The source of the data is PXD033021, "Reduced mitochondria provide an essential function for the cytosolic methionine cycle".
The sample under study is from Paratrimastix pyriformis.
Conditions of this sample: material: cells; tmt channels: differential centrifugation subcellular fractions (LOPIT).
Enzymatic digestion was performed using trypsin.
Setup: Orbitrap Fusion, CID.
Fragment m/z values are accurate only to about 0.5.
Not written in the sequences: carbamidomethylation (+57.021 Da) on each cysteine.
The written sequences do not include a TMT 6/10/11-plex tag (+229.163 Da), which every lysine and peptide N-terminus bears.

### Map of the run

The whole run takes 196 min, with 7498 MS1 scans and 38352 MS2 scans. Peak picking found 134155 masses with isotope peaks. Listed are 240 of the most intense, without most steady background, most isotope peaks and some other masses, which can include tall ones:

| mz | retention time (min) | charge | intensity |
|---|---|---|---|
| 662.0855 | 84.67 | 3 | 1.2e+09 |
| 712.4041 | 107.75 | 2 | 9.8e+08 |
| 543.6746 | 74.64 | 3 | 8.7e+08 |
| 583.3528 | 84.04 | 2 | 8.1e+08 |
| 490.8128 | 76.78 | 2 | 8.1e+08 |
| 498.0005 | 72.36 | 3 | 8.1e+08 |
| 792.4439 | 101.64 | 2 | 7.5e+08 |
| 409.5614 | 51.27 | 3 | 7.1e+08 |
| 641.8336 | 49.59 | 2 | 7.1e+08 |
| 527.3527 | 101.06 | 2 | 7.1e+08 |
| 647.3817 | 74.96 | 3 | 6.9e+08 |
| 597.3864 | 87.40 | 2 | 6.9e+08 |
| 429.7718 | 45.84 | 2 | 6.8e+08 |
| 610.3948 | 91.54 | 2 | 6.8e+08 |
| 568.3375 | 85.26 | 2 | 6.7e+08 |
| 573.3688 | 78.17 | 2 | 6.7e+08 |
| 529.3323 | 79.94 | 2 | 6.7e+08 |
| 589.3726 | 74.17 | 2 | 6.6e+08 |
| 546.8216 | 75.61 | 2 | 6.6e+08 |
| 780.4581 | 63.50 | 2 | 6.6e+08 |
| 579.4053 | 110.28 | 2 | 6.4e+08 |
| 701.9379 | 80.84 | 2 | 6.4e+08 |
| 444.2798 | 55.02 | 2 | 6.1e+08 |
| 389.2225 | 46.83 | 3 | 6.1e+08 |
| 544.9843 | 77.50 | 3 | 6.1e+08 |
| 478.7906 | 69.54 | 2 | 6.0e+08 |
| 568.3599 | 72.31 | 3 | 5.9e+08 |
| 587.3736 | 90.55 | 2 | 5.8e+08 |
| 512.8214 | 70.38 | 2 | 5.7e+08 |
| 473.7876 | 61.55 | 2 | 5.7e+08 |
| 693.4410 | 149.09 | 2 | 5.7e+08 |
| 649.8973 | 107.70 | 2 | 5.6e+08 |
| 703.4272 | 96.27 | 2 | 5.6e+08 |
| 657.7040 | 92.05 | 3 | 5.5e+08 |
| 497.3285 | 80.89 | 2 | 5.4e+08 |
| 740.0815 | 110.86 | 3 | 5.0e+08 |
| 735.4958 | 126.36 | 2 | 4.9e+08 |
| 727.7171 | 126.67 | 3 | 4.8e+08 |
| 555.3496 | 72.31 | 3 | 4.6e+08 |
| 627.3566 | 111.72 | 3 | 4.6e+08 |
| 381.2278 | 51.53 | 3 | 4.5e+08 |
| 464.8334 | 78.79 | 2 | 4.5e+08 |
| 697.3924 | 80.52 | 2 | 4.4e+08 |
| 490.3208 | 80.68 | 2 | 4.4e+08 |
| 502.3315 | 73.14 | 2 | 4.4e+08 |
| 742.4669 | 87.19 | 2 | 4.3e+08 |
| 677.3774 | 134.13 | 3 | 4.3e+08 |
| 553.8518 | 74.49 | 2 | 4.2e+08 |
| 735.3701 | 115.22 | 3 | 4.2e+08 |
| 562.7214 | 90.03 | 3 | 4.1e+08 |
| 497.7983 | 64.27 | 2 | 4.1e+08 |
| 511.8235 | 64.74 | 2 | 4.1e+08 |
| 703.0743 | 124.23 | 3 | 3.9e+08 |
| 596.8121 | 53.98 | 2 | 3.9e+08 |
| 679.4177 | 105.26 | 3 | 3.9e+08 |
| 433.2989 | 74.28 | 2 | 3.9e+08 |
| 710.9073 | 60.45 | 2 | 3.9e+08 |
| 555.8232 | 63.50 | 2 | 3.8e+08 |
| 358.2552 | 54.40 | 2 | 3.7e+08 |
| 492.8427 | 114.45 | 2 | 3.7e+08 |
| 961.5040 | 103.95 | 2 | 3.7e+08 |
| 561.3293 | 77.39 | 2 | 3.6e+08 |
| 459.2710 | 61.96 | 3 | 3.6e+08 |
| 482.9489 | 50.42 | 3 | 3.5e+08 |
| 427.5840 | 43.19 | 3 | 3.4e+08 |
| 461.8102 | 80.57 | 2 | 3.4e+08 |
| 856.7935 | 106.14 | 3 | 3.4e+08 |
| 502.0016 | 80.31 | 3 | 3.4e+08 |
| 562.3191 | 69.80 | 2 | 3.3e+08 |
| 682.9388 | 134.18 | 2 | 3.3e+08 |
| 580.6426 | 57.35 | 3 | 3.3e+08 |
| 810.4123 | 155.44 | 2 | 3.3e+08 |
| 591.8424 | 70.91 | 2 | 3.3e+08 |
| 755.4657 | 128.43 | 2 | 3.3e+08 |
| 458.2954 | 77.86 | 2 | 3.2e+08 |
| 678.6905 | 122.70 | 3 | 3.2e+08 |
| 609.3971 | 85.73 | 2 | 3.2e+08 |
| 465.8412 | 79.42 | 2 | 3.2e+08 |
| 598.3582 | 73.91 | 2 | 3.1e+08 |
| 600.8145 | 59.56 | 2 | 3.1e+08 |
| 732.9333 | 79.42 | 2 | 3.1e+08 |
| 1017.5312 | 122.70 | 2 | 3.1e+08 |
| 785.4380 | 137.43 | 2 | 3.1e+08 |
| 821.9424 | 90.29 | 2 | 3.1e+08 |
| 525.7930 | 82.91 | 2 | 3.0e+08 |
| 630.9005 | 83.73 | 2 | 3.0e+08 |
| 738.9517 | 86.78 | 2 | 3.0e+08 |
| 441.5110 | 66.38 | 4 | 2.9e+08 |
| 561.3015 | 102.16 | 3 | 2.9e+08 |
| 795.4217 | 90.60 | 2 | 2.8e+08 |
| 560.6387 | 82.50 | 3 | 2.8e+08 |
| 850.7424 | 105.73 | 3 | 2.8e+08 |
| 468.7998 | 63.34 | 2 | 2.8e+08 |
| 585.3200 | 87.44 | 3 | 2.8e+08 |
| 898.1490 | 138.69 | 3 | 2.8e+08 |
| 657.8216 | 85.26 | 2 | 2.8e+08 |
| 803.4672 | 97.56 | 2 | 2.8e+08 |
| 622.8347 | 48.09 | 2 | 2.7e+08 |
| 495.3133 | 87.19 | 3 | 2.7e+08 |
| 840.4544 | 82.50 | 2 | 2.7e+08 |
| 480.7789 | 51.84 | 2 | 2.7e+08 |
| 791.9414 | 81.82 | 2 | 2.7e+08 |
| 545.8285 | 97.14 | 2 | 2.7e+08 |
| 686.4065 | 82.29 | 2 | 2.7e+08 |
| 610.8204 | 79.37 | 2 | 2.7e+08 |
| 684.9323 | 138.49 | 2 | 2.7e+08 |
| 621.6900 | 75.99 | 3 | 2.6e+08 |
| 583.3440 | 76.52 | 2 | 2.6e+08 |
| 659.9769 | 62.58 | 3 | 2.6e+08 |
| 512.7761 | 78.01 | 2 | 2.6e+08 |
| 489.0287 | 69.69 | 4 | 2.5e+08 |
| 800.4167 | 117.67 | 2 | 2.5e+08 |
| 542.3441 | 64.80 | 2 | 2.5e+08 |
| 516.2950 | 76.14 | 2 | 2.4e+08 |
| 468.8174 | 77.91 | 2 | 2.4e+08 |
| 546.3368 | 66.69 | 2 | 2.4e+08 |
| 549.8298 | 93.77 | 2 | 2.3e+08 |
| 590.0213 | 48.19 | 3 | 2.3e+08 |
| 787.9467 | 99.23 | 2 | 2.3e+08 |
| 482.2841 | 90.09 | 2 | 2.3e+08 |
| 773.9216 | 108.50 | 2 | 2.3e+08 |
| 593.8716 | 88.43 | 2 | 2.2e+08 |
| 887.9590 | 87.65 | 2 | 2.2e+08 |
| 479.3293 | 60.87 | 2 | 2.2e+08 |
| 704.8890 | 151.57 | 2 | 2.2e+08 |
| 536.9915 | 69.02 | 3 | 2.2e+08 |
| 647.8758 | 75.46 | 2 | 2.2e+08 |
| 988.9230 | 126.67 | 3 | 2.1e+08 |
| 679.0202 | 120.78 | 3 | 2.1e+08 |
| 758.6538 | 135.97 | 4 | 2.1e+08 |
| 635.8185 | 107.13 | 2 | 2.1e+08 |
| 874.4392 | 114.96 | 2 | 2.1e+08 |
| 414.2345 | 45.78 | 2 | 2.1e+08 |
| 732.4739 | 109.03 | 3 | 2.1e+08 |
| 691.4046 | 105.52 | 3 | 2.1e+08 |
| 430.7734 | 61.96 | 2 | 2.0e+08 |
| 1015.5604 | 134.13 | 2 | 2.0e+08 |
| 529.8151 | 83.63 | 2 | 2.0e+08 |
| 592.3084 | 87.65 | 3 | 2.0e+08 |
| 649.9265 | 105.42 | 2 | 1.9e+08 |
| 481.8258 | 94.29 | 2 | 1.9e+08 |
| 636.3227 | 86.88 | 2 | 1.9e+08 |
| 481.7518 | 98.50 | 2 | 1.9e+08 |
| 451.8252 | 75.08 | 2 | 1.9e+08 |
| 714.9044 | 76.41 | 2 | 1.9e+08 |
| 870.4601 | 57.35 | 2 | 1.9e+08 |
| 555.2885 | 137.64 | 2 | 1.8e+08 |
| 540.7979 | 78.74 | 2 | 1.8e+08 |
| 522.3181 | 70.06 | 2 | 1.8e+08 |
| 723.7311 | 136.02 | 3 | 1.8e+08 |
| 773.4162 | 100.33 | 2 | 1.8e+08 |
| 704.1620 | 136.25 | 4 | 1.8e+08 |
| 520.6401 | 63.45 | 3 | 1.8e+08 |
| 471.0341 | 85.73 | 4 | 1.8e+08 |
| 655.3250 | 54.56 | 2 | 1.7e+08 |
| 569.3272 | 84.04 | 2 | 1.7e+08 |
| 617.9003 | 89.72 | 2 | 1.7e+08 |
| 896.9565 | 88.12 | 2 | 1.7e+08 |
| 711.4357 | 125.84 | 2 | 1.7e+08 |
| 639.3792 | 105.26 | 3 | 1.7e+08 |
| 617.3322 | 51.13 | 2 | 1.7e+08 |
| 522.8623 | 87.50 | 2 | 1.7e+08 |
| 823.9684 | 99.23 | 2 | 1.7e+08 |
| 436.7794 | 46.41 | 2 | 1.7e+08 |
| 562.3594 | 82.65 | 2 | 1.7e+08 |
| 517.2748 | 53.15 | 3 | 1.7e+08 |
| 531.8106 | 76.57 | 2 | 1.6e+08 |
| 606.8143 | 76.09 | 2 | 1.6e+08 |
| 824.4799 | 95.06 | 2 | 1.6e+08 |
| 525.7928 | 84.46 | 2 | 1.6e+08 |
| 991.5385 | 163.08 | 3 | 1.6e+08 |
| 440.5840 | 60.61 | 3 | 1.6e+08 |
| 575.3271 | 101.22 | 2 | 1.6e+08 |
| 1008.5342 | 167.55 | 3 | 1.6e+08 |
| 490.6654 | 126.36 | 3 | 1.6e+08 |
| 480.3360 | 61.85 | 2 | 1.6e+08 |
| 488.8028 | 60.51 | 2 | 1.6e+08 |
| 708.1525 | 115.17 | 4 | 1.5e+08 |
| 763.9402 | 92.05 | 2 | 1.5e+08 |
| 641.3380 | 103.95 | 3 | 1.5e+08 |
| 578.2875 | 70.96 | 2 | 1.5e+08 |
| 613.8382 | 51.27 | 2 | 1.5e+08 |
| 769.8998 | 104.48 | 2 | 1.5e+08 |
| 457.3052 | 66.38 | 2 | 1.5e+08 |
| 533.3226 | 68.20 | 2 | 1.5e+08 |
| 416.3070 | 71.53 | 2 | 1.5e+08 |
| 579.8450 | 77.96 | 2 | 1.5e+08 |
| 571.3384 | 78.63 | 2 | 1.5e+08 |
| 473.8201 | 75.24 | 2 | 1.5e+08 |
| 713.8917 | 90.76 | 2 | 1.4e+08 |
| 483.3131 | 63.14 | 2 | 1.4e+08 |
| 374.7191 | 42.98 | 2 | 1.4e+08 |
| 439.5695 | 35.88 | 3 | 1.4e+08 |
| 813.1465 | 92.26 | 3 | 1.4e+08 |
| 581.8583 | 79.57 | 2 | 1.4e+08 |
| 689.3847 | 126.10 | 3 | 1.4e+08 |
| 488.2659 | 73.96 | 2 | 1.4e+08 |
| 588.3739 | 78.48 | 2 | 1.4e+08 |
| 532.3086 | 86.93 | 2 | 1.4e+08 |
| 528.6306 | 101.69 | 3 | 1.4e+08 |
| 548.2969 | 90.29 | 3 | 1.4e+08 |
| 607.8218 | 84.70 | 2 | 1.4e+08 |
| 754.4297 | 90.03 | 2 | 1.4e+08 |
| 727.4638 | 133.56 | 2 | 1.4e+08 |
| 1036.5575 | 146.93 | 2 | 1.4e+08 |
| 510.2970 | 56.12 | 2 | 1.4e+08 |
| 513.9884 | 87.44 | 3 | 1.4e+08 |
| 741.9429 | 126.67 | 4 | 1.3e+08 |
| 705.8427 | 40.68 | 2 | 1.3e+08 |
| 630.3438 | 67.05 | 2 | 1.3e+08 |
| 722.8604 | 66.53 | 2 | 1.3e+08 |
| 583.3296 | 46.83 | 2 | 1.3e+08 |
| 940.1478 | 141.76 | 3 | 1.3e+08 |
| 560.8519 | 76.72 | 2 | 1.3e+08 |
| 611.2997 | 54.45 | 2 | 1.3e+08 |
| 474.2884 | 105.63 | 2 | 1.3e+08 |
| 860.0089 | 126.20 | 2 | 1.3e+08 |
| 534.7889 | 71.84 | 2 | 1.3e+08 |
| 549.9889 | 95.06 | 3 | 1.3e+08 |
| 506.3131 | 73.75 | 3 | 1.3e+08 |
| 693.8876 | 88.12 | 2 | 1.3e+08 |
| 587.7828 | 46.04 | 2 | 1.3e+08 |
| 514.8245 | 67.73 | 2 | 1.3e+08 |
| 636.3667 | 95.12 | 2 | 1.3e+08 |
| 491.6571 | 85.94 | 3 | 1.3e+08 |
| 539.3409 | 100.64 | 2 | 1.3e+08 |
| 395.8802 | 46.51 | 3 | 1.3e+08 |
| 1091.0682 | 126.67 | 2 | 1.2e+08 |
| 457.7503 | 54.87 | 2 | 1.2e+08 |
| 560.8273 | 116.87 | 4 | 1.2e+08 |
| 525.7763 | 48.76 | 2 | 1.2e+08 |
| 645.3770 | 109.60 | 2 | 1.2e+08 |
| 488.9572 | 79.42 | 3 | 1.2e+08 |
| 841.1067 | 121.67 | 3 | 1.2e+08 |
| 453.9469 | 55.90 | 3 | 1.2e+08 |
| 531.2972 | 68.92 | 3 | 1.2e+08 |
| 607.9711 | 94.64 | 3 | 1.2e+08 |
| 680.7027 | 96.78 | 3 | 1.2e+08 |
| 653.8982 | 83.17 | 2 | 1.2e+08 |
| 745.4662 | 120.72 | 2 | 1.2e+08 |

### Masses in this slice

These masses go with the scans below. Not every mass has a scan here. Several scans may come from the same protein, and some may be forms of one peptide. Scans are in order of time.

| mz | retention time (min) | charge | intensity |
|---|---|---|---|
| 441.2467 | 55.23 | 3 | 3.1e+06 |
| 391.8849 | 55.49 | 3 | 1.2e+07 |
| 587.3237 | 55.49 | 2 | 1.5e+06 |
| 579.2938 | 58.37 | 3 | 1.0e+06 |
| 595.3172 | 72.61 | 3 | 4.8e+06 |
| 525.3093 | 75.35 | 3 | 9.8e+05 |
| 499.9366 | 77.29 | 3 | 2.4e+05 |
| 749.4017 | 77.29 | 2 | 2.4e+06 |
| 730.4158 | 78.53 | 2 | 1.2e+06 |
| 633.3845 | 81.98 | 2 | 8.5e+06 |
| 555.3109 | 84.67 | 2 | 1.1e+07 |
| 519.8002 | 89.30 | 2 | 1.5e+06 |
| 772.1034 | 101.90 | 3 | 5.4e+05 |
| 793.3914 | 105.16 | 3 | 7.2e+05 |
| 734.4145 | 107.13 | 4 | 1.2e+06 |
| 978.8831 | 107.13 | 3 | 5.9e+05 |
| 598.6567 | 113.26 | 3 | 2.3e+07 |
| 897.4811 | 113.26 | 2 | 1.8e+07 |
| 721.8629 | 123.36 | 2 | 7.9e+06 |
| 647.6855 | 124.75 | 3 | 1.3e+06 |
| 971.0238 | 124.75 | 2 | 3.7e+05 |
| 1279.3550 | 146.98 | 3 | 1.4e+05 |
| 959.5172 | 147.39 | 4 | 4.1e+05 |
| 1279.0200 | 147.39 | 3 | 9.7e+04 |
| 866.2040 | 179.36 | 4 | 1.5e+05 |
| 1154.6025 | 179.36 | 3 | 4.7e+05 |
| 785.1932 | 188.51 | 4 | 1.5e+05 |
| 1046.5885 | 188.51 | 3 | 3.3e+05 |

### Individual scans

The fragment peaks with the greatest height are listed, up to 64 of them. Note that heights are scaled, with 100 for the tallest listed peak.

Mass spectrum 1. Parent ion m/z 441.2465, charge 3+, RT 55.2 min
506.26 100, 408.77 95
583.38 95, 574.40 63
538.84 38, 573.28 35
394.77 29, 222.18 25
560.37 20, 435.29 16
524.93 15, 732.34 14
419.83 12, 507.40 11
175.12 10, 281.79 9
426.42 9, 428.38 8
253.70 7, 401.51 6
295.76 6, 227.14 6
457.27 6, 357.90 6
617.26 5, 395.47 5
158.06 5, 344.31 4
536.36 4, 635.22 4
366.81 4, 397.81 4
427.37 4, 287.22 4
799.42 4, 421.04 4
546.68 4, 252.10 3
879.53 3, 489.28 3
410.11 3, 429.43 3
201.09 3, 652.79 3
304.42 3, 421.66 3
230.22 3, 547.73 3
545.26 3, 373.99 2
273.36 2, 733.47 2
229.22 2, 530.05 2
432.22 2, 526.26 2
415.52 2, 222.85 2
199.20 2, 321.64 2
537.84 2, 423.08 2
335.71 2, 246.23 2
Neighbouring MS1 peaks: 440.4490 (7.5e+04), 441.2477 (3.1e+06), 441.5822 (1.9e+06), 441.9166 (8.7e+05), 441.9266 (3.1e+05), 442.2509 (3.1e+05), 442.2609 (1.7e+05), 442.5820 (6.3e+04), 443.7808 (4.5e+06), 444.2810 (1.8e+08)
Candidate peptides:
* GRFPEPYAR | 99%
Protein: Serine/threonine-protein kinase Chk2 (PAPYR_4297, A0ABQ8UQF8)
Peak labels: 175.12 y1 | 246.23 y2 | 506.26 y4 | 253.70 y4++ | 635.22 y5 | 732.34 y6 | 366.81 y6++ | 879.53 y7 | 287.22 b1 | 222.18 b2++ | 344.31 b4++ | 408.77 b5++ | 457.27 b6++ | 538.84 b7++ | 574.40 b8++ | 573.28 b3-NH3 | 435.29 precursor-H2O+++ | 507.40 y4 isotope | 733.47 y6 isotope

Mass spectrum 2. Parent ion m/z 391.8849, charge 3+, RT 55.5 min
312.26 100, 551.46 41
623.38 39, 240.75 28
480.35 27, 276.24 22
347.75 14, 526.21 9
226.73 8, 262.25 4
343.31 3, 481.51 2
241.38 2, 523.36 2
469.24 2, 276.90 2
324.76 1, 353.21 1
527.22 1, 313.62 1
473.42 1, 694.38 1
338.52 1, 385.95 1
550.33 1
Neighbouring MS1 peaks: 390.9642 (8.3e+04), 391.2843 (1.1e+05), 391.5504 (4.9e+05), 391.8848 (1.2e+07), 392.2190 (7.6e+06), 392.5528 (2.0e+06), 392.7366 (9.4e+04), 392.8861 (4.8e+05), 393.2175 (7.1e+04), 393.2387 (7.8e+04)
Candidate peptides:
* LHAPGMYR | 99%
Protein: Fe-hydrogenase (PAPYR_6388, A0ABQ8UFD4)
Peak labels: 526.21 y4 | 623.38 y5 | 312.26 y5++ | 694.38 y6 | 347.75 y6++ | 343.31 b1 | 480.35 b2 | 240.75 b2++ | 551.46 b3 | 276.24 b3++ | 481.51 b2 isotope | 527.22 y4 isotope

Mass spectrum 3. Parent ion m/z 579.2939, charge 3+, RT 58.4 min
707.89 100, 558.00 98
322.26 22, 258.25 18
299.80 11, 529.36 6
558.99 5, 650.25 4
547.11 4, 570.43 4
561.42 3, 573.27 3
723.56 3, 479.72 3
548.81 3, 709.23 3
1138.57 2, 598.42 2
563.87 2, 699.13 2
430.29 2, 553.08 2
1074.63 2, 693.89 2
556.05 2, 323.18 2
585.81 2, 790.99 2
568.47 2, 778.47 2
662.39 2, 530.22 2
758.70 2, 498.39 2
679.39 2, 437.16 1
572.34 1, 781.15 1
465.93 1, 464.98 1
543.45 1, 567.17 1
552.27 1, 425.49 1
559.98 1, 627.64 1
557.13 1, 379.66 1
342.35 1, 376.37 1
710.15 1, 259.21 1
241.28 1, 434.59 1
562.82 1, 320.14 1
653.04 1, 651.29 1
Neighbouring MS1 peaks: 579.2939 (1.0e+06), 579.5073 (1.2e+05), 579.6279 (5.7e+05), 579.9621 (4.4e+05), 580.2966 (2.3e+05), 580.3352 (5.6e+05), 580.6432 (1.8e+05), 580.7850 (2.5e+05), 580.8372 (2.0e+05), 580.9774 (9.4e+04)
Candidate peptides:
* RPDCTVVIEDM(ox)R | 99%
Protein: Serine/threonine-protein kinase Chk2 (PAPYR_4297, A0ABQ8UQF8)
Peak labels: 322.26 y2 | 1138.57 y9 | 598.42 b3 | 299.80 b3++ | 479.72 b6++ | 529.36 b7++ | 650.25 b9++ | 707.89 b10++ | 699.13 b10-H2O++ | 570.43 a3

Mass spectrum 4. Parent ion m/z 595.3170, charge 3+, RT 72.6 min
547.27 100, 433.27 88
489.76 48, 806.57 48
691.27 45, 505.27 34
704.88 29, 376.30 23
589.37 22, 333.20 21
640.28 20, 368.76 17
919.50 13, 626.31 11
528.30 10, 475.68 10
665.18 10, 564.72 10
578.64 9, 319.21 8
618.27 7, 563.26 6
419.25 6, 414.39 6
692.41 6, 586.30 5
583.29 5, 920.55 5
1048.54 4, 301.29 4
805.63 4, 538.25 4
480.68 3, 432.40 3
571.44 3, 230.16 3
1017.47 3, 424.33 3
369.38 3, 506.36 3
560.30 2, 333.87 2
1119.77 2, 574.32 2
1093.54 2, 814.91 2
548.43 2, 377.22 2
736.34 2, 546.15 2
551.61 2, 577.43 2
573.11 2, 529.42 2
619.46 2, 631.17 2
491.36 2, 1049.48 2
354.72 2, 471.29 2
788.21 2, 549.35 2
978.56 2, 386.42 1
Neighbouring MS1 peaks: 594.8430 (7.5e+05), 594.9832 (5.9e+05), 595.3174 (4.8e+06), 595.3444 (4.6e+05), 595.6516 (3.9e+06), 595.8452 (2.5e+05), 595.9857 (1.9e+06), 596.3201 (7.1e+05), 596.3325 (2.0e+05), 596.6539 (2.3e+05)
Candidate peptides:
* GPSGHAEIDWEK | 99%
Protein: Fe-hydrogenase (PAPYR_6388, A0ABQ8UFD4)
Peak labels: 376.30 y1 | 505.27 y2 | 691.27 y3 | 806.57 y4 | 919.50 y5 | 1048.54 y6 | 560.30 y7++ | 471.29 b3 | 528.30 b4 | 333.20 b5++ | 736.34 b6 | 368.76 b6++ | 433.27 b7++ | 978.56 b8 | 489.76 b8++ | 1093.54 b9 | 547.27 b9++ | 640.28 b10++ | 704.88 b11++ | 424.33 b7-H2O++ | 538.25 b9-H2O++ | 589.37 precursor-H2O+++ | 377.22 y1 isotope | 506.36 y2 isotope | 529.42 b4 isotope | 692.41 y3 isotope | 920.55 y5 isotope | 1049.48 y6 isotope

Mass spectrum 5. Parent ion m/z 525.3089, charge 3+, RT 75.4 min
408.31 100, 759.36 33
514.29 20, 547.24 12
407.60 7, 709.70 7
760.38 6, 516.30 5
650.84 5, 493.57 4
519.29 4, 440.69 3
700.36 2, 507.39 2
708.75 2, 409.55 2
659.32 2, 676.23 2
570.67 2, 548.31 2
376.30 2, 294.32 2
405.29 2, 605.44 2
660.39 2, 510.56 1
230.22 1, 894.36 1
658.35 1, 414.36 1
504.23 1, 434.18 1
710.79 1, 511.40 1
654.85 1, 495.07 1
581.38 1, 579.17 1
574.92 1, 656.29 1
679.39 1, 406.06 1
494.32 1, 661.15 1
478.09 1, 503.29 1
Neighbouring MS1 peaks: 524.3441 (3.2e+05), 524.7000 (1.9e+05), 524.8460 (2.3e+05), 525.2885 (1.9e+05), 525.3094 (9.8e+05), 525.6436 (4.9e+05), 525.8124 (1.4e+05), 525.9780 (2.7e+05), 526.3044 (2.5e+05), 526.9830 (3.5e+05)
Candidate peptides:
* KIDPDLCVR | 98%
Protein: Fe-hydrogenase (PAPYR_6388, A0ABQ8UFD4)
Peak labels: 547.24 y4 | 759.36 y6 | 408.31 b3++ | 514.29 b5++ | 650.84 b7++ | 519.29 precursor-H2O+++ | 548.31 y4 isotope | 760.38 y6 isotope

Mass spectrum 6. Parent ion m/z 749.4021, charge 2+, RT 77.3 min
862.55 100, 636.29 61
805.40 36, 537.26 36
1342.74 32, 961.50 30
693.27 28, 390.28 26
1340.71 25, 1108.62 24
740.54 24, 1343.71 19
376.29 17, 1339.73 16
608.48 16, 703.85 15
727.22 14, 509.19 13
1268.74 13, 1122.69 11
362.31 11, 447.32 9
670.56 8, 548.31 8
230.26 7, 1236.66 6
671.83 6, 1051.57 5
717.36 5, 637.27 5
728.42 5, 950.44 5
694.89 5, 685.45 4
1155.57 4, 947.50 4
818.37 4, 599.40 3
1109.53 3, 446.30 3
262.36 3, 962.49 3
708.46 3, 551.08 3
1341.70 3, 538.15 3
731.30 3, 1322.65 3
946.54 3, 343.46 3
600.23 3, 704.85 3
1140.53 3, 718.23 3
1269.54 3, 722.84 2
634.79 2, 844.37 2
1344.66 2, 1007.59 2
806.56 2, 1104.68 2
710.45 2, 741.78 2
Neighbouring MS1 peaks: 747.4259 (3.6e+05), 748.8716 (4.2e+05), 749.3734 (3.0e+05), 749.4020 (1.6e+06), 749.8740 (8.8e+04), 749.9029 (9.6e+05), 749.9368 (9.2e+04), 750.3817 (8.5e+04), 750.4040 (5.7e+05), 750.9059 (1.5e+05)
Candidate peptides:
* CFVGPCTAK | 99%
Protein: Fe-hydrogenase (PAPYR_6388, A0ABQ8UFD4)
Peak labels: 376.29 y1 | 447.32 y2 | 548.31 y3 | 708.46 y4 | 805.40 y5 | 862.55 y6 | 961.50 y7 | 1108.62 y8 | 390.28 b1 | 537.26 b2 | 636.29 b3 | 693.27 b4 | 950.44 b6 | 1051.57 b7 | 1122.69 b8 | 844.37 y6-H2O | 362.31 a1 | 509.19 a2 | 608.48 a3 | 740.54 precursor-H2O++ | 538.15 b2 isotope | 637.27 b3 isotope | 806.56 y5 isotope | 962.49 y7 isotope | 1109.53 y8 isotope

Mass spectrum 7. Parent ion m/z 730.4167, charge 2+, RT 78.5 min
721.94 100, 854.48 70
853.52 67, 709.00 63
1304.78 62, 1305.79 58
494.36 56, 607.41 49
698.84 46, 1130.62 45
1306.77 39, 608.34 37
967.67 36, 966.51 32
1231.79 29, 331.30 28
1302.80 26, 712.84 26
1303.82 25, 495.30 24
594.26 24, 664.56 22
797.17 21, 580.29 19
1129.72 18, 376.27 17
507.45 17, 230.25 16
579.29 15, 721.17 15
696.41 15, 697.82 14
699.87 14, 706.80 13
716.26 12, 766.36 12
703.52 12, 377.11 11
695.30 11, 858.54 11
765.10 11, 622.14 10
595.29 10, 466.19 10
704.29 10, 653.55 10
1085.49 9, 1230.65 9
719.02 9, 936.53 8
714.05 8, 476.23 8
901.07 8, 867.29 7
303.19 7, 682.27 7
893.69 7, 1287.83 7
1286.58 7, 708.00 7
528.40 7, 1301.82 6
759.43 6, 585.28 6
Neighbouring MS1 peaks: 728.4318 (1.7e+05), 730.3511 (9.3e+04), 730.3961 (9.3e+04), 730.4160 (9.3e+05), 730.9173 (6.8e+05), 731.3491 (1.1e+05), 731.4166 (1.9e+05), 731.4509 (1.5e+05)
Candidate peptides:
* TYIGTTSMK | 99%
Protein: tRNA (guanine(10)-N(2))-methyltransferase (PAPYR_4948, A0ABQ8UIU2)
Peak labels: 376.27 y1 | 507.45 y2 | 853.52 y6 | 966.51 y7 | 1129.72 y8 | 331.30 b1 | 494.36 b2 | 607.41 b3 | 664.56 b4 | 476.23 b2-H2O | 303.19 a1 | 579.29 a3 | 495.30 b2 isotope

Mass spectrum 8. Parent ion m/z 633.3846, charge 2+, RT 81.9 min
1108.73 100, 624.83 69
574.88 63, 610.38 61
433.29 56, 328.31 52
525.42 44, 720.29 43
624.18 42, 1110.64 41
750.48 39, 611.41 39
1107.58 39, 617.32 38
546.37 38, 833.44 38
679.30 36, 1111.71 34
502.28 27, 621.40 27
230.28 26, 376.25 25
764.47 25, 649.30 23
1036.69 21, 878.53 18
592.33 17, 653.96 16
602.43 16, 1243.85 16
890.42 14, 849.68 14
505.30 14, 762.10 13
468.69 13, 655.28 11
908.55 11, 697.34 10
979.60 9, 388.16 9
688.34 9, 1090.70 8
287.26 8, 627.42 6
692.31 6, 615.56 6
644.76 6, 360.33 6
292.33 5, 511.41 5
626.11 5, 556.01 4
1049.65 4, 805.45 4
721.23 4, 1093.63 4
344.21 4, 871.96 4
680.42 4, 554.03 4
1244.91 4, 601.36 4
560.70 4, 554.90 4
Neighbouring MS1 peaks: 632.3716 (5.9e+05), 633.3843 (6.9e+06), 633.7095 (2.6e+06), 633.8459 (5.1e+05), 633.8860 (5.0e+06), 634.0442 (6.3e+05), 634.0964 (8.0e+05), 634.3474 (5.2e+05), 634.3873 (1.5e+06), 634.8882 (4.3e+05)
Candidate peptides:
* GTNFALGK | 99%
Protein: Fe-hydrogenase (PAPYR_6388, A0ABQ8UFD4)
Peak labels: 376.25 y1 | 433.29 y2 | 546.37 y3 | 617.32 y4 | 764.47 y5 | 878.53 y6 | 979.60 y7 | 287.26 b1 | 388.16 b2 | 502.28 b3 | 649.30 b4 | 720.29 b5 | 833.44 b6 | 890.42 b7 | 360.33 a2 | 692.31 a5 | 805.45 a6 | 624.83 precursor-H2O++ | 721.23 b5 isotope

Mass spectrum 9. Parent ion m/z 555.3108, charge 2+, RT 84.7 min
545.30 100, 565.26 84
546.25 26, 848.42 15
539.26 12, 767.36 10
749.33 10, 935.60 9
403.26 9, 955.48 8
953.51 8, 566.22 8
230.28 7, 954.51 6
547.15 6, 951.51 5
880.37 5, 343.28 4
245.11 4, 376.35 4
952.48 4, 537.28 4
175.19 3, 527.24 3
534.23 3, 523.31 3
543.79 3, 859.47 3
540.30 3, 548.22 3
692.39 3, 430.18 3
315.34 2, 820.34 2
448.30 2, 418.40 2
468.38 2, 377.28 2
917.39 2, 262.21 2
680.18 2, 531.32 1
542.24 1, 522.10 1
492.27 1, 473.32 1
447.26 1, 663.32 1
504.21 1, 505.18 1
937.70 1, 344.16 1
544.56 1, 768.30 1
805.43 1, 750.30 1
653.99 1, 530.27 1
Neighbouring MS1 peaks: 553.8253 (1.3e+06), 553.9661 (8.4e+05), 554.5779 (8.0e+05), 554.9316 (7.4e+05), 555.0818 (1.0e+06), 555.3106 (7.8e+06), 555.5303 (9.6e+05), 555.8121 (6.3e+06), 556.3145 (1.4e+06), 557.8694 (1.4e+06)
Candidate peptides:
* LSDFGVSR | 99%
Protein: Serine/threonine-protein kinase Chk2 (PAPYR_4297, A0ABQ8UQF8)
Peak labels: 175.19 y1 | 565.26 y5 | 767.36 y7 | 343.28 b1 | 430.18 b2 | 545.30 b3 | 692.39 b4 | 848.42 b6 | 935.60 b7 | 245.11 y2-NH3 | 527.24 b3-H2O | 315.34 a1 | 749.33 b5 or y7-H2O | 566.22 y5 isotope | 768.30 y7 isotope

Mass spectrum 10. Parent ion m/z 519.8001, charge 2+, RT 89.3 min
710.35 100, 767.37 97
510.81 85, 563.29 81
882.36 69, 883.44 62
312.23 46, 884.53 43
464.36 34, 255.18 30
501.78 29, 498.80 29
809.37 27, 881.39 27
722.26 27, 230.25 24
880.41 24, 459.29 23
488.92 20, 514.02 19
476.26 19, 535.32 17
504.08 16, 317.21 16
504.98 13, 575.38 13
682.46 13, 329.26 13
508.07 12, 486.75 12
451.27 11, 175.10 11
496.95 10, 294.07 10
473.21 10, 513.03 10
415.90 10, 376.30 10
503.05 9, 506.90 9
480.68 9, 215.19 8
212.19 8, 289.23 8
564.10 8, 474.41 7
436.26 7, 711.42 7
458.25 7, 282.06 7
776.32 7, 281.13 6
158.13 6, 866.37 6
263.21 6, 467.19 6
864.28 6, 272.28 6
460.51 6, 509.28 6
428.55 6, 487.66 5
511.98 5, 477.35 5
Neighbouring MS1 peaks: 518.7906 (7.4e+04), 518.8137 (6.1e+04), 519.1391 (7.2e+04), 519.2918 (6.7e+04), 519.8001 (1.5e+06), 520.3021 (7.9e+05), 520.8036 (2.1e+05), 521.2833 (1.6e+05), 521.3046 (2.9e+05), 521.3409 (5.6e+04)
Candidate peptides:
* SFVFGPR | 99%
Protein: tRNA (guanine(10)-N(2))-methyltransferase (PAPYR_4948, A0ABQ8UIU2)
Peak labels: 175.10 y1 | 329.26 y3 | 476.26 y4 | 575.38 y5 | 722.26 y6 | 317.21 b1 | 464.36 b2 | 563.29 b3 | 710.35 b4 | 767.37 b5 | 158.13 y1-NH3 | 458.25 y4-H2O | 289.23 a1 | 436.26 a2 | 535.32 a3 | 510.81 precursor-H2O++ | 477.35 y4 isotope | 564.10 b3 isotope | 711.42 b4 isotope

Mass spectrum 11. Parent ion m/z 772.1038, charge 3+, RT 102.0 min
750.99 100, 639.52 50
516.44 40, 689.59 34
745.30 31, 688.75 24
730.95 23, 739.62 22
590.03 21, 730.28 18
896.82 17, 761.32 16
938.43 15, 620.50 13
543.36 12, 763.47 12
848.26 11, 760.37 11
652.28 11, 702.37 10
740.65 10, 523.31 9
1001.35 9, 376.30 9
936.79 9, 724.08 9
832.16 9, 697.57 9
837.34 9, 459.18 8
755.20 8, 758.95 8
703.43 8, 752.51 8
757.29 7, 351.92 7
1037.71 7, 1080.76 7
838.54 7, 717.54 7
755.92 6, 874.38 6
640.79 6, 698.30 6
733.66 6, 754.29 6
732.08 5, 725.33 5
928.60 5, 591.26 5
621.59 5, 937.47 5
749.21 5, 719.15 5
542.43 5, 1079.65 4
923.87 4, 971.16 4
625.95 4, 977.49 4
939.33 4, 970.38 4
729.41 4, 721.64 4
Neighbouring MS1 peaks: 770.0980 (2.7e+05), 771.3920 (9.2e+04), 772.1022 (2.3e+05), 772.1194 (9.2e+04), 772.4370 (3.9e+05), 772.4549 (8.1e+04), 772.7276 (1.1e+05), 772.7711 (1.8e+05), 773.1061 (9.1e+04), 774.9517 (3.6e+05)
Candidate peptides:
* KDTIDFVVTANEM(ox)K | 99%
Protein: Fe-hydrogenase (PAPYR_6388, A0ABQ8UFD4)
Peak labels: 376.30 y1 | 523.31 y2 | 652.28 y3 | 837.34 y5 | 938.43 y6 | 702.37 b2 | 516.44 b5++ | 590.03 b6++ | 639.52 b7++ | 688.75 b8++ | 739.62 b9++ | 832.16 b11++ | 896.82 b12++ | 939.33 y6 isotope

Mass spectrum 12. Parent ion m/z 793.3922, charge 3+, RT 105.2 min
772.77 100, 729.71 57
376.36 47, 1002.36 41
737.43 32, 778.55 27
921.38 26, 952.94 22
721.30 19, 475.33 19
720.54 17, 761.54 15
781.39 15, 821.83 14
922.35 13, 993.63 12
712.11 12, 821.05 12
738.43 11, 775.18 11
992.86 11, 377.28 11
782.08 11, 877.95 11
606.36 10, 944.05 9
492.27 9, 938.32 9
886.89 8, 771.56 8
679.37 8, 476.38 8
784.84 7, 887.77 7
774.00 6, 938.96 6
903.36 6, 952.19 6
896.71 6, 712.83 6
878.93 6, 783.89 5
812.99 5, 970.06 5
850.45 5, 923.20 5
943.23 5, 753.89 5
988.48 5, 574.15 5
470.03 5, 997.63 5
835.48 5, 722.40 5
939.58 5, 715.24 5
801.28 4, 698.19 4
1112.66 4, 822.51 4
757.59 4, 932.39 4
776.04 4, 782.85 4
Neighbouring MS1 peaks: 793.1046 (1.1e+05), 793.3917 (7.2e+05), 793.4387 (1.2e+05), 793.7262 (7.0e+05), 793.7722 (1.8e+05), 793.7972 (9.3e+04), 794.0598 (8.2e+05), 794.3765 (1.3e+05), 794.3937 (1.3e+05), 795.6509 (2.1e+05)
Candidate peptides:
* YVSGTPSPM(ox)QFCGDMVK | 99%
Protein: Fe-hydrogenase (PAPYR_6388, A0ABQ8UFD4)
Peak labels: 376.36 y1 | 475.33 y2 | 606.36 y3 | 721.30 y4 | 778.55 y5 | 938.32 y6 | 729.71 y10++ | 772.77 y11++ | 821.83 y12++ | 944.05 y15++ | 993.63 y16++ | 492.27 b2 | 737.43 b5 | 886.89 b14++ | 1002.36 b16++ | 712.11 b11-H2O++ | 877.95 b14-H2O++ | 921.38 b7 or y6-NH3 | 377.28 y1 isotope | 476.38 y2 isotope | 722.40 y4 isotope | 738.43 b5 isotope

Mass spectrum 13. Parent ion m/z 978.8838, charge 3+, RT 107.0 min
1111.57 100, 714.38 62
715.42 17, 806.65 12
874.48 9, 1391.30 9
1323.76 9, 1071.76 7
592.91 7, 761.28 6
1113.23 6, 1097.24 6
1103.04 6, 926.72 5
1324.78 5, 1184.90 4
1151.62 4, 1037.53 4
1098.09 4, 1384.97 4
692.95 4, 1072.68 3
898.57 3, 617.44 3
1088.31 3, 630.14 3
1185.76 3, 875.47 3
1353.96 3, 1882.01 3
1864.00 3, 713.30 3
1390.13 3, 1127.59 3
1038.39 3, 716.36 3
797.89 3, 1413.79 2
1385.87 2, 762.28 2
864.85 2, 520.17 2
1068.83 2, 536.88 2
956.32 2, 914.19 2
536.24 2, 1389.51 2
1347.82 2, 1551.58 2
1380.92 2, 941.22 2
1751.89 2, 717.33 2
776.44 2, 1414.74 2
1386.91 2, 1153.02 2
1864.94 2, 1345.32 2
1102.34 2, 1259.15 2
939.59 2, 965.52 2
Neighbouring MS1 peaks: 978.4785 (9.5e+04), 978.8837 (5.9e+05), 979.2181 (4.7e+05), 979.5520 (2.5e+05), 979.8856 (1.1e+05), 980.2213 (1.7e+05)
Candidate peptides:
* GNQTMLYNGDQVSLLKPPSGK | 99%
Protein: Serine/threonine-protein kinase Chk2 (PAPYR_4297, A0ABQ8UQF8)
Peak labels: 617.44 y4 | 714.38 y5 | 1071.76 y6 | 1184.90 y7 | 592.91 y7++ | 1384.97 y9 | 806.65 y11++ | 761.28 b5 | 874.48 b6 | 1037.53 b7 | 1151.62 b8 | 1323.76 b10 | 1864.00 b15 | 1111.57 b16++ | 715.42 y5 isotope | 762.28 b5 isotope | 875.47 b6 isotope | 1038.39 b7 isotope | 1072.68 y6 isotope | 1185.76 y7 isotope | 1385.87 y9 isotope | 1864.94 b15 isotope

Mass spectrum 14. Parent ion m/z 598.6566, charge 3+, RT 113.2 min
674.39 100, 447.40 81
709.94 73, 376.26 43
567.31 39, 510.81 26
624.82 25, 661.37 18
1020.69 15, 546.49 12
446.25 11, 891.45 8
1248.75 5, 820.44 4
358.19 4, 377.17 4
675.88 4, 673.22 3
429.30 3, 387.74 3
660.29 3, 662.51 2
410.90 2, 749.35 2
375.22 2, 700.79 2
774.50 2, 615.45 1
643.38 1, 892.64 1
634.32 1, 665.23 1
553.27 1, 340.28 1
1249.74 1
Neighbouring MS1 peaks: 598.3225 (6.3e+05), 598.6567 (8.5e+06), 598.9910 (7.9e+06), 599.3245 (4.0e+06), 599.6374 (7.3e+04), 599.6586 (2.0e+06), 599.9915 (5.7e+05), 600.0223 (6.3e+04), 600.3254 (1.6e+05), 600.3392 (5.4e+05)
Candidate peptides:
* CMLDAAEIDVAK | 99%
Protein: Fe-hydrogenase (PAPYR_6388, A0ABQ8UFD4)
Peak labels: 376.26 y1 | 447.40 y2 | 546.49 y3 | 661.37 y4 | 774.50 y5 | 387.74 y5++ | 634.32 b3 | 749.35 b4 | 375.22 b4++ | 820.44 b5 | 410.90 b5++ | 891.45 b6 | 446.25 b6++ | 1020.69 b7 | 510.81 b7++ | 567.31 b8++ | 1248.75 b9 | 624.82 b9++ | 674.39 b10++ | 709.94 b11++ | 358.19 y1-H2O | 429.30 y2-H2O | 700.79 b11-H2O++ | 377.17 y1 isotope | 662.51 y4 isotope | 892.64 b6 isotope | 1249.74 b9 isotope

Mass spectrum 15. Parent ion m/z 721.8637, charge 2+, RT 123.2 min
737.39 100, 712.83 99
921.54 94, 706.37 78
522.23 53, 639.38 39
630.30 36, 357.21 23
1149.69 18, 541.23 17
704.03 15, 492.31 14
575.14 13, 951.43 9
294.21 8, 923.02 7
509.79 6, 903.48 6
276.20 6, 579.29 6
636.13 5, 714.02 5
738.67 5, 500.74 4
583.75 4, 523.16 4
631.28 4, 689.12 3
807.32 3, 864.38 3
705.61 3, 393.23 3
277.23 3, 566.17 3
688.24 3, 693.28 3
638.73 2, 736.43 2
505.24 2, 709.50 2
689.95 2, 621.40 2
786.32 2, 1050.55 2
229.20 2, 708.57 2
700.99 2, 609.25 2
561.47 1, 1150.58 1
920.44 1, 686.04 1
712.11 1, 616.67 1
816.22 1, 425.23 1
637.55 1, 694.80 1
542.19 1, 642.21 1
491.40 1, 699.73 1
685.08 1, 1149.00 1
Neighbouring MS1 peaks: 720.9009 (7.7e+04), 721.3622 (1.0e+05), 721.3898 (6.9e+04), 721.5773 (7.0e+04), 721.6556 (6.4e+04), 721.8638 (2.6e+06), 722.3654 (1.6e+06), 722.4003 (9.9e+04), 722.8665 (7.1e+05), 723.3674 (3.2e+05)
Candidate peptides:
* YVSGTPSPMQF | 99%
Protein: Fe-hydrogenase (PAPYR_6388, A0ABQ8UFD4)
Peak labels: 294.21 y2 | 425.23 y3 | 522.23 y4 | 706.37 y6 | 807.32 y7 | 864.38 y8 | 951.43 y9 | 393.23 b1 | 492.31 b2 | 579.29 b3 | 737.39 b5 | 921.54 b7 | 1149.69 b9 | 276.20 y2-H2O | 505.24 y4-NH3 | 688.24 y6-H2O | 903.48 b7-H2O | 709.50 a5 | 712.83 precursor-H2O++ | 523.16 y4 isotope | 1150.58 b9 isotope

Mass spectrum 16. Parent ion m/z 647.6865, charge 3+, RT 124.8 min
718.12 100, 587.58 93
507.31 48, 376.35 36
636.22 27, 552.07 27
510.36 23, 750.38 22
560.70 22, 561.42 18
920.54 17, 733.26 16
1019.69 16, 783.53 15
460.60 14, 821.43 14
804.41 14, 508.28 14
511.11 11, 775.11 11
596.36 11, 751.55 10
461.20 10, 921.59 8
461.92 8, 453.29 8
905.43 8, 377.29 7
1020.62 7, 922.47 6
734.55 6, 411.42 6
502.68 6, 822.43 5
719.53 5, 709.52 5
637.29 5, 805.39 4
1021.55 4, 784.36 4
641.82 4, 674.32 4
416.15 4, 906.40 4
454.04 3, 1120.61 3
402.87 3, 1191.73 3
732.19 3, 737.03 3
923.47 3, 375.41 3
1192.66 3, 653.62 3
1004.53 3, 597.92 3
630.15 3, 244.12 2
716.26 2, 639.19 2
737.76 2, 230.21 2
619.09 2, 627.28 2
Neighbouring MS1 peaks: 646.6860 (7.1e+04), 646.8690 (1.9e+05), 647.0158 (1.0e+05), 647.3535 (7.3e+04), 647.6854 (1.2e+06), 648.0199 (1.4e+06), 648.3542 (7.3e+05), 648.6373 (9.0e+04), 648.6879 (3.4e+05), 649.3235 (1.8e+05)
Candidate peptides:
* DTIDFVVTANEMK | 99%
Protein: Fe-hydrogenase (PAPYR_6388, A0ABQ8UFD4)
Peak labels: 376.35 y1 | 507.31 y2 | 636.22 y3 | 750.38 y4 | 461.92 y6++ | 674.32 b4 | 920.54 b6 | 460.60 b6++ | 1019.69 b7 | 510.36 b7++ | 1191.73 b9 | 596.36 b9++ | 718.12 b11++ | 783.53 b12++ | 905.43 y6-NH3 | 1004.53 y7-NH3 | 587.58 b9-H2O++ | 552.07 b8-H2O++ or y8-H2O++ | 560.70 y8++ or b8++ | 804.41 y5-NH3 or b5-NH3 | 821.43 y5 or b5 | 377.29 y1 isotope | 508.28 y2 isotope | 637.29 y3 isotope | 751.55 y4 isotope | 906.40 y6-NH3 isotope | 921.59 b6 isotope | 1020.62 b7 isotope | 1192.66 b9 isotope

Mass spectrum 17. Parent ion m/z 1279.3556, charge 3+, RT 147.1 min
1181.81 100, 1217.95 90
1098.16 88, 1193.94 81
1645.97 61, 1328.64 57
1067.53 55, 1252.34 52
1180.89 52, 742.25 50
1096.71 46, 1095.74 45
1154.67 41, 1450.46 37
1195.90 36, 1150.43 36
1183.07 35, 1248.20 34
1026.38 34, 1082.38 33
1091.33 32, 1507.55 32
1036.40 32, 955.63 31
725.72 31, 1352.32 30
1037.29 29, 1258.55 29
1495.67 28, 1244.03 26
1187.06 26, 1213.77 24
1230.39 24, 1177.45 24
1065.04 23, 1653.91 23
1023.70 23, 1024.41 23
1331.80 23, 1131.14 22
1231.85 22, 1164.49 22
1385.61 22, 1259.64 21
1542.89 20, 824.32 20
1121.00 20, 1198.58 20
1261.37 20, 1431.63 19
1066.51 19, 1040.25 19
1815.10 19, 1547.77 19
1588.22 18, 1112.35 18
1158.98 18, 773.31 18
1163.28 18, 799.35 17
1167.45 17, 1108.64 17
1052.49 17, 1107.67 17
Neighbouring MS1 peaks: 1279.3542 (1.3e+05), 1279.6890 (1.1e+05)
Candidate peptides:
* FHEVPEVIPATPVPAQTPVTQM(ox)LIDSGLMDK with an M+1 precursor | 30%
Protein: Fe-hydrogenase (PAPYR_6388, A0ABQ8UFD4), if the peptide is right
Peak labels: 1107.67 y8 | 1495.67 y11 | 1095.74 y18++ | 1193.94 y20++ | 1244.03 y21++ | 1328.64 y23++ | 1547.77 y27++ | 742.25 b4 | 1067.53 b7 | 1180.89 b8 | 725.72 b11++ | 1645.97 b13

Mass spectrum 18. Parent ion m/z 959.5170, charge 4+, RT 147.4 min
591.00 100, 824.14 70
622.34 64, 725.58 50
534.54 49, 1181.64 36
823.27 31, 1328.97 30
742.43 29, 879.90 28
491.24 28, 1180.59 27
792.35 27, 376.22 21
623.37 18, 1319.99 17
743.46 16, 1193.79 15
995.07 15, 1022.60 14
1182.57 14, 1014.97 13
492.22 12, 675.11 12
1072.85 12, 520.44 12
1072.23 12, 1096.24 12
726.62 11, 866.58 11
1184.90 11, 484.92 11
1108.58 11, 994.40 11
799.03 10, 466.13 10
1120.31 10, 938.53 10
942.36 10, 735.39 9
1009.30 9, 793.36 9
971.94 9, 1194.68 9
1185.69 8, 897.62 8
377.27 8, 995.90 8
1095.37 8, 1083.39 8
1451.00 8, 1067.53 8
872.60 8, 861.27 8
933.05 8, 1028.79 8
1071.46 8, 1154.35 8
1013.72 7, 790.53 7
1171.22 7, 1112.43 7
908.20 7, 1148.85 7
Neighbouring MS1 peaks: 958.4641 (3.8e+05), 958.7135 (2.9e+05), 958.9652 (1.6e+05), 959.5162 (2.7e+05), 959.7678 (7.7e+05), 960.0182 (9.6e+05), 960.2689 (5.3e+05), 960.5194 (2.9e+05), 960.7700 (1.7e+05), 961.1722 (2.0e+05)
Candidate peptides:
* FHEVPEVIPATPVPAQTPVTQM(ox)LIDSGLMDK | 99%
Protein: Fe-hydrogenase (PAPYR_6388, A0ABQ8UFD4)
Peak labels: 376.22 y1 | 491.24 y2 | 622.34 y3 | 735.39 y4 | 792.35 y5 | 994.40 y7 | 799.03 y12++ | 1193.79 y20++ | 742.43 b4 | 484.92 b6++ | 1067.53 b7 | 534.54 b7++ | 1180.59 b8 | 591.00 b8++ | 675.11 b10++ | 725.58 b11++ | 823.27 b13++ | 971.94 b16++ | 1120.31 b19++ | 938.53 y15-H2O++ | 492.22 y2 isotope | 623.37 y3 isotope | 743.46 b4 isotope | 793.36 y5 isotope

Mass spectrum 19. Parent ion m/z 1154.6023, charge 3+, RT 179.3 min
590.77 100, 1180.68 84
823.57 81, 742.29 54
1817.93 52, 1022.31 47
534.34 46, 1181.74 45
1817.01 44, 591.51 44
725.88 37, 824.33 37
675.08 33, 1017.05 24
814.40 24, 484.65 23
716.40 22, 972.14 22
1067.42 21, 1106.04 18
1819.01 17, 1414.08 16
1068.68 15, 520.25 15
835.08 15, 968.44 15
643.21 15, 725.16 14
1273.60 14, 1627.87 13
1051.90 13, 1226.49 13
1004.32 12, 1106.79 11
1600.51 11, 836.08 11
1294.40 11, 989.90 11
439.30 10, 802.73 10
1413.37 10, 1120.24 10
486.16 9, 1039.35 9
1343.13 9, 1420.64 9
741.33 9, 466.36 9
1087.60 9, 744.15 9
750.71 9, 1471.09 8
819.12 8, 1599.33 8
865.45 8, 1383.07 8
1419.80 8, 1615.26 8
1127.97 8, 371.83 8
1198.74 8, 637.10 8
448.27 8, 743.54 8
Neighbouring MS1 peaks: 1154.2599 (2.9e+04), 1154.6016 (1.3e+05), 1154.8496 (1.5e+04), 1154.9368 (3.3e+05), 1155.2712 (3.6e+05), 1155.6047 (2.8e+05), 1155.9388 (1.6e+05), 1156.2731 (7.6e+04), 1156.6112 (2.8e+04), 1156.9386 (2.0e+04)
Against scan 18, this peptide measures about 373.25 Da lighter. Shared peaks include scan 18's b7, b7++, b8, b8++, b10++, b11++, b13++ and b19++.
Candidate peptides:
* FHEVPEVIPATPVPAQTPVTQMLIDSGLMD | 90%
Protein: Fe-hydrogenase (PAPYR_6388, A0ABQ8UFD4)
Peak labels: 637.10 y6 | 1419.80 y13 | 1817.01 y17 | 643.21 b3 | 742.29 b4 | 371.83 b4++ | 968.44 b6 | 484.65 b6++ | 1067.42 b7 | 534.34 b7++ | 1180.68 b8 | 590.77 b8++ | 675.08 b10++ | 725.88 b11++ | 823.57 b13++ | 1022.31 b17++ | 1120.24 b19++ | 1413.37 b24++ | 1471.09 b25++ | 1599.33 b28++ | 1627.87 b13-H2O | 486.16 a2 | 1181.74 b8 isotope | 1817.93 y17 isotope

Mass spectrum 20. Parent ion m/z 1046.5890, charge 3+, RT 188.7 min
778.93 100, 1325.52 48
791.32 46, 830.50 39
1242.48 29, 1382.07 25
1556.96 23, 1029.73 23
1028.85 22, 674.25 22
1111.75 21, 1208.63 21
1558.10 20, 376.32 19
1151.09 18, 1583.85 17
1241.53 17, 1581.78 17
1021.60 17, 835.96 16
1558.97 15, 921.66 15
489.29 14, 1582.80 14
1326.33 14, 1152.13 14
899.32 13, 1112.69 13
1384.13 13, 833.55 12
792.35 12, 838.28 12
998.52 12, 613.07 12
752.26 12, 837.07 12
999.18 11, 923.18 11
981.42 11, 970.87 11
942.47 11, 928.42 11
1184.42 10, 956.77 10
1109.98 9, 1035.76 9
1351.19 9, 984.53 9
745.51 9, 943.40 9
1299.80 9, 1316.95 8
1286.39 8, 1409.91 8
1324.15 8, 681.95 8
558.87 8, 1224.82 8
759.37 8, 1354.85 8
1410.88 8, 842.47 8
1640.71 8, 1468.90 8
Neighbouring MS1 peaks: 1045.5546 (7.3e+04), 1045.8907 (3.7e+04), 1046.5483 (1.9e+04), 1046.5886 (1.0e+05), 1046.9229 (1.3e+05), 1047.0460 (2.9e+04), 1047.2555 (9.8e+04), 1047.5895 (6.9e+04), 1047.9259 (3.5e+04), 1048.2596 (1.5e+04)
Candidate peptides:
* VVAM(ox)IAPAILANFPGSVEQFYNALK | 99%
Protein: Fe-hydrogenase (PAPYR_6388, A0ABQ8UFD4)
Peak labels: 376.32 y1 | 489.29 y2 | 674.25 y4 | 984.53 y6 | 1241.53 y8 | 1581.78 y12 | 791.32 y12++ | 759.37 b5 | 830.50 b6 | 998.52 b8 | 1111.75 b9 | 1224.82 b10 | 1409.91 b12 | 1556.96 b13 | 778.93 b13++ | 1151.09 b20++ | 1325.52 b23++ | 1382.07 b24++ | 1410.88 b12 isotope | 1558.10 b13 isotope | 1582.80 y12 isotope

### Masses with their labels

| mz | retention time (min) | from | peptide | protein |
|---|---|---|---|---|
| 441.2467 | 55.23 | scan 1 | GRFPEPYAR | Serine/threonine-protein kinase Chk2 (A0ABQ8UQF8) |
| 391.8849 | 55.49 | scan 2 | LHAPGMYR | Fe-hydrogenase (A0ABQ8UFD4) |
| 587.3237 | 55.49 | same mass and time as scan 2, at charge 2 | LHAPGMYR | Fe-hydrogenase (A0ABQ8UFD4) |
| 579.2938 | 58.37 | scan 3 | RPDCTVVIEDM(ox)R | Serine/threonine-protein kinase Chk2 (A0ABQ8UQF8) |
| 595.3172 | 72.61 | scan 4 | GPSGHAEIDWEK | Fe-hydrogenase (A0ABQ8UFD4) |
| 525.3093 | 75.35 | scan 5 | KIDPDLCVR | Fe-hydrogenase (A0ABQ8UFD4) |
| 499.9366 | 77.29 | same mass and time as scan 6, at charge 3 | CFVGPCTAK | Fe-hydrogenase (A0ABQ8UFD4) |
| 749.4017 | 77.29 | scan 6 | CFVGPCTAK | Fe-hydrogenase (A0ABQ8UFD4) |
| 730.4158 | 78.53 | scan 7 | TYIGTTSMK | tRNA (guanine(10)-N(2))-methyltransferase (A0ABQ8UIU2) |
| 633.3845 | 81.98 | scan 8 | GTNFALGK | Fe-hydrogenase (A0ABQ8UFD4) |
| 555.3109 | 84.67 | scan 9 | LSDFGVSR | Serine/threonine-protein kinase Chk2 (A0ABQ8UQF8) |
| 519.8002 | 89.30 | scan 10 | SFVFGPR | tRNA (guanine(10)-N(2))-methyltransferase (A0ABQ8UIU2) |
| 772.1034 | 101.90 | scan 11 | KDTIDFVVTANEM(ox)K | Fe-hydrogenase (A0ABQ8UFD4) |
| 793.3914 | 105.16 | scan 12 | YVSGTPSPM(ox)QFCGDMVK | Fe-hydrogenase (A0ABQ8UFD4) |
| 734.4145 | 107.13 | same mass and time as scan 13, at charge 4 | GNQTMLYNGDQVSLLKPPSGK | Serine/threonine-protein kinase Chk2 (A0ABQ8UQF8) |
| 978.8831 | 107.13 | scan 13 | GNQTMLYNGDQVSLLKPPSGK | Serine/threonine-protein kinase Chk2 (A0ABQ8UQF8) |
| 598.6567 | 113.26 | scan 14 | CMLDAAEIDVAK | Fe-hydrogenase (A0ABQ8UFD4) |
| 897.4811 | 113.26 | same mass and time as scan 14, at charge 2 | CMLDAAEIDVAK | Fe-hydrogenase (A0ABQ8UFD4) |
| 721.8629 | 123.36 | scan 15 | YVSGTPSPMQF | Fe-hydrogenase (A0ABQ8UFD4) |
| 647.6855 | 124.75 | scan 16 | DTIDFVVTANEMK | Fe-hydrogenase (A0ABQ8UFD4) |
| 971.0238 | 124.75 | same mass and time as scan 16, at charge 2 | DTIDFVVTANEMK | Fe-hydrogenase (A0ABQ8UFD4) |
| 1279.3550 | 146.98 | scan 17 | FHEVPEVIPATPVPAQTPVTQM(ox)LIDSGLMDK with an M+1 precursor (only a guess) | Fe-hydrogenase (A0ABQ8UFD4), if the peptide is right |
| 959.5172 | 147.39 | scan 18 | FHEVPEVIPATPVPAQTPVTQM(ox)LIDSGLMDK | Fe-hydrogenase (A0ABQ8UFD4) |
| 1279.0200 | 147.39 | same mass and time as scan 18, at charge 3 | FHEVPEVIPATPVPAQTPVTQM(ox)LIDSGLMDK | Fe-hydrogenase (A0ABQ8UFD4) |
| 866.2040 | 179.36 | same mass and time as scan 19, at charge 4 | FHEVPEVIPATPVPAQTPVTQMLIDSGLMD | Fe-hydrogenase (A0ABQ8UFD4) |
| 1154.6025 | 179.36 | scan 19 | FHEVPEVIPATPVPAQTPVTQMLIDSGLMD | Fe-hydrogenase (A0ABQ8UFD4) |
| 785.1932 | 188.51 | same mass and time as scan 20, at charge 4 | VVAM(ox)IAPAILANFPGSVEQFYNALK | Fe-hydrogenase (A0ABQ8UFD4) |
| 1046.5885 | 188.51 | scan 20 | VVAM(ox)IAPAILANFPGSVEQFYNALK | Fe-hydrogenase (A0ABQ8UFD4) |

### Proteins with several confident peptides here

- Scans 1, 3, 9 and 13: 4 peptides of Serine/threonine-protein kinase Chk2 (PAPYR_4297, A0ABQ8UQF8). These scans cover residues 55-66, 110-130, 254-262 and 303-310 of its 821 residues.
- Scans 2, 4, 5, 6, 8, 11, 12, 14, 15, 16, 18, 19 and 20: 13 peptides of Fe-hydrogenase (PAPYR_6388, A0ABQ8UFD4). These scans cover residues 166-174, 206-217, 252-276, 327-351, 360-368, 376-401, 420-427 and 590-620 of its 626 residues. Scan 17 may belong here too.
- Scans 7 and 10: 2 peptides of tRNA (guanine(10)-N(2))-methyltransferase (PAPYR_4948, A0ABQ8UIU2). These scans cover residues 201-209 and 490-496 of its 590 residues.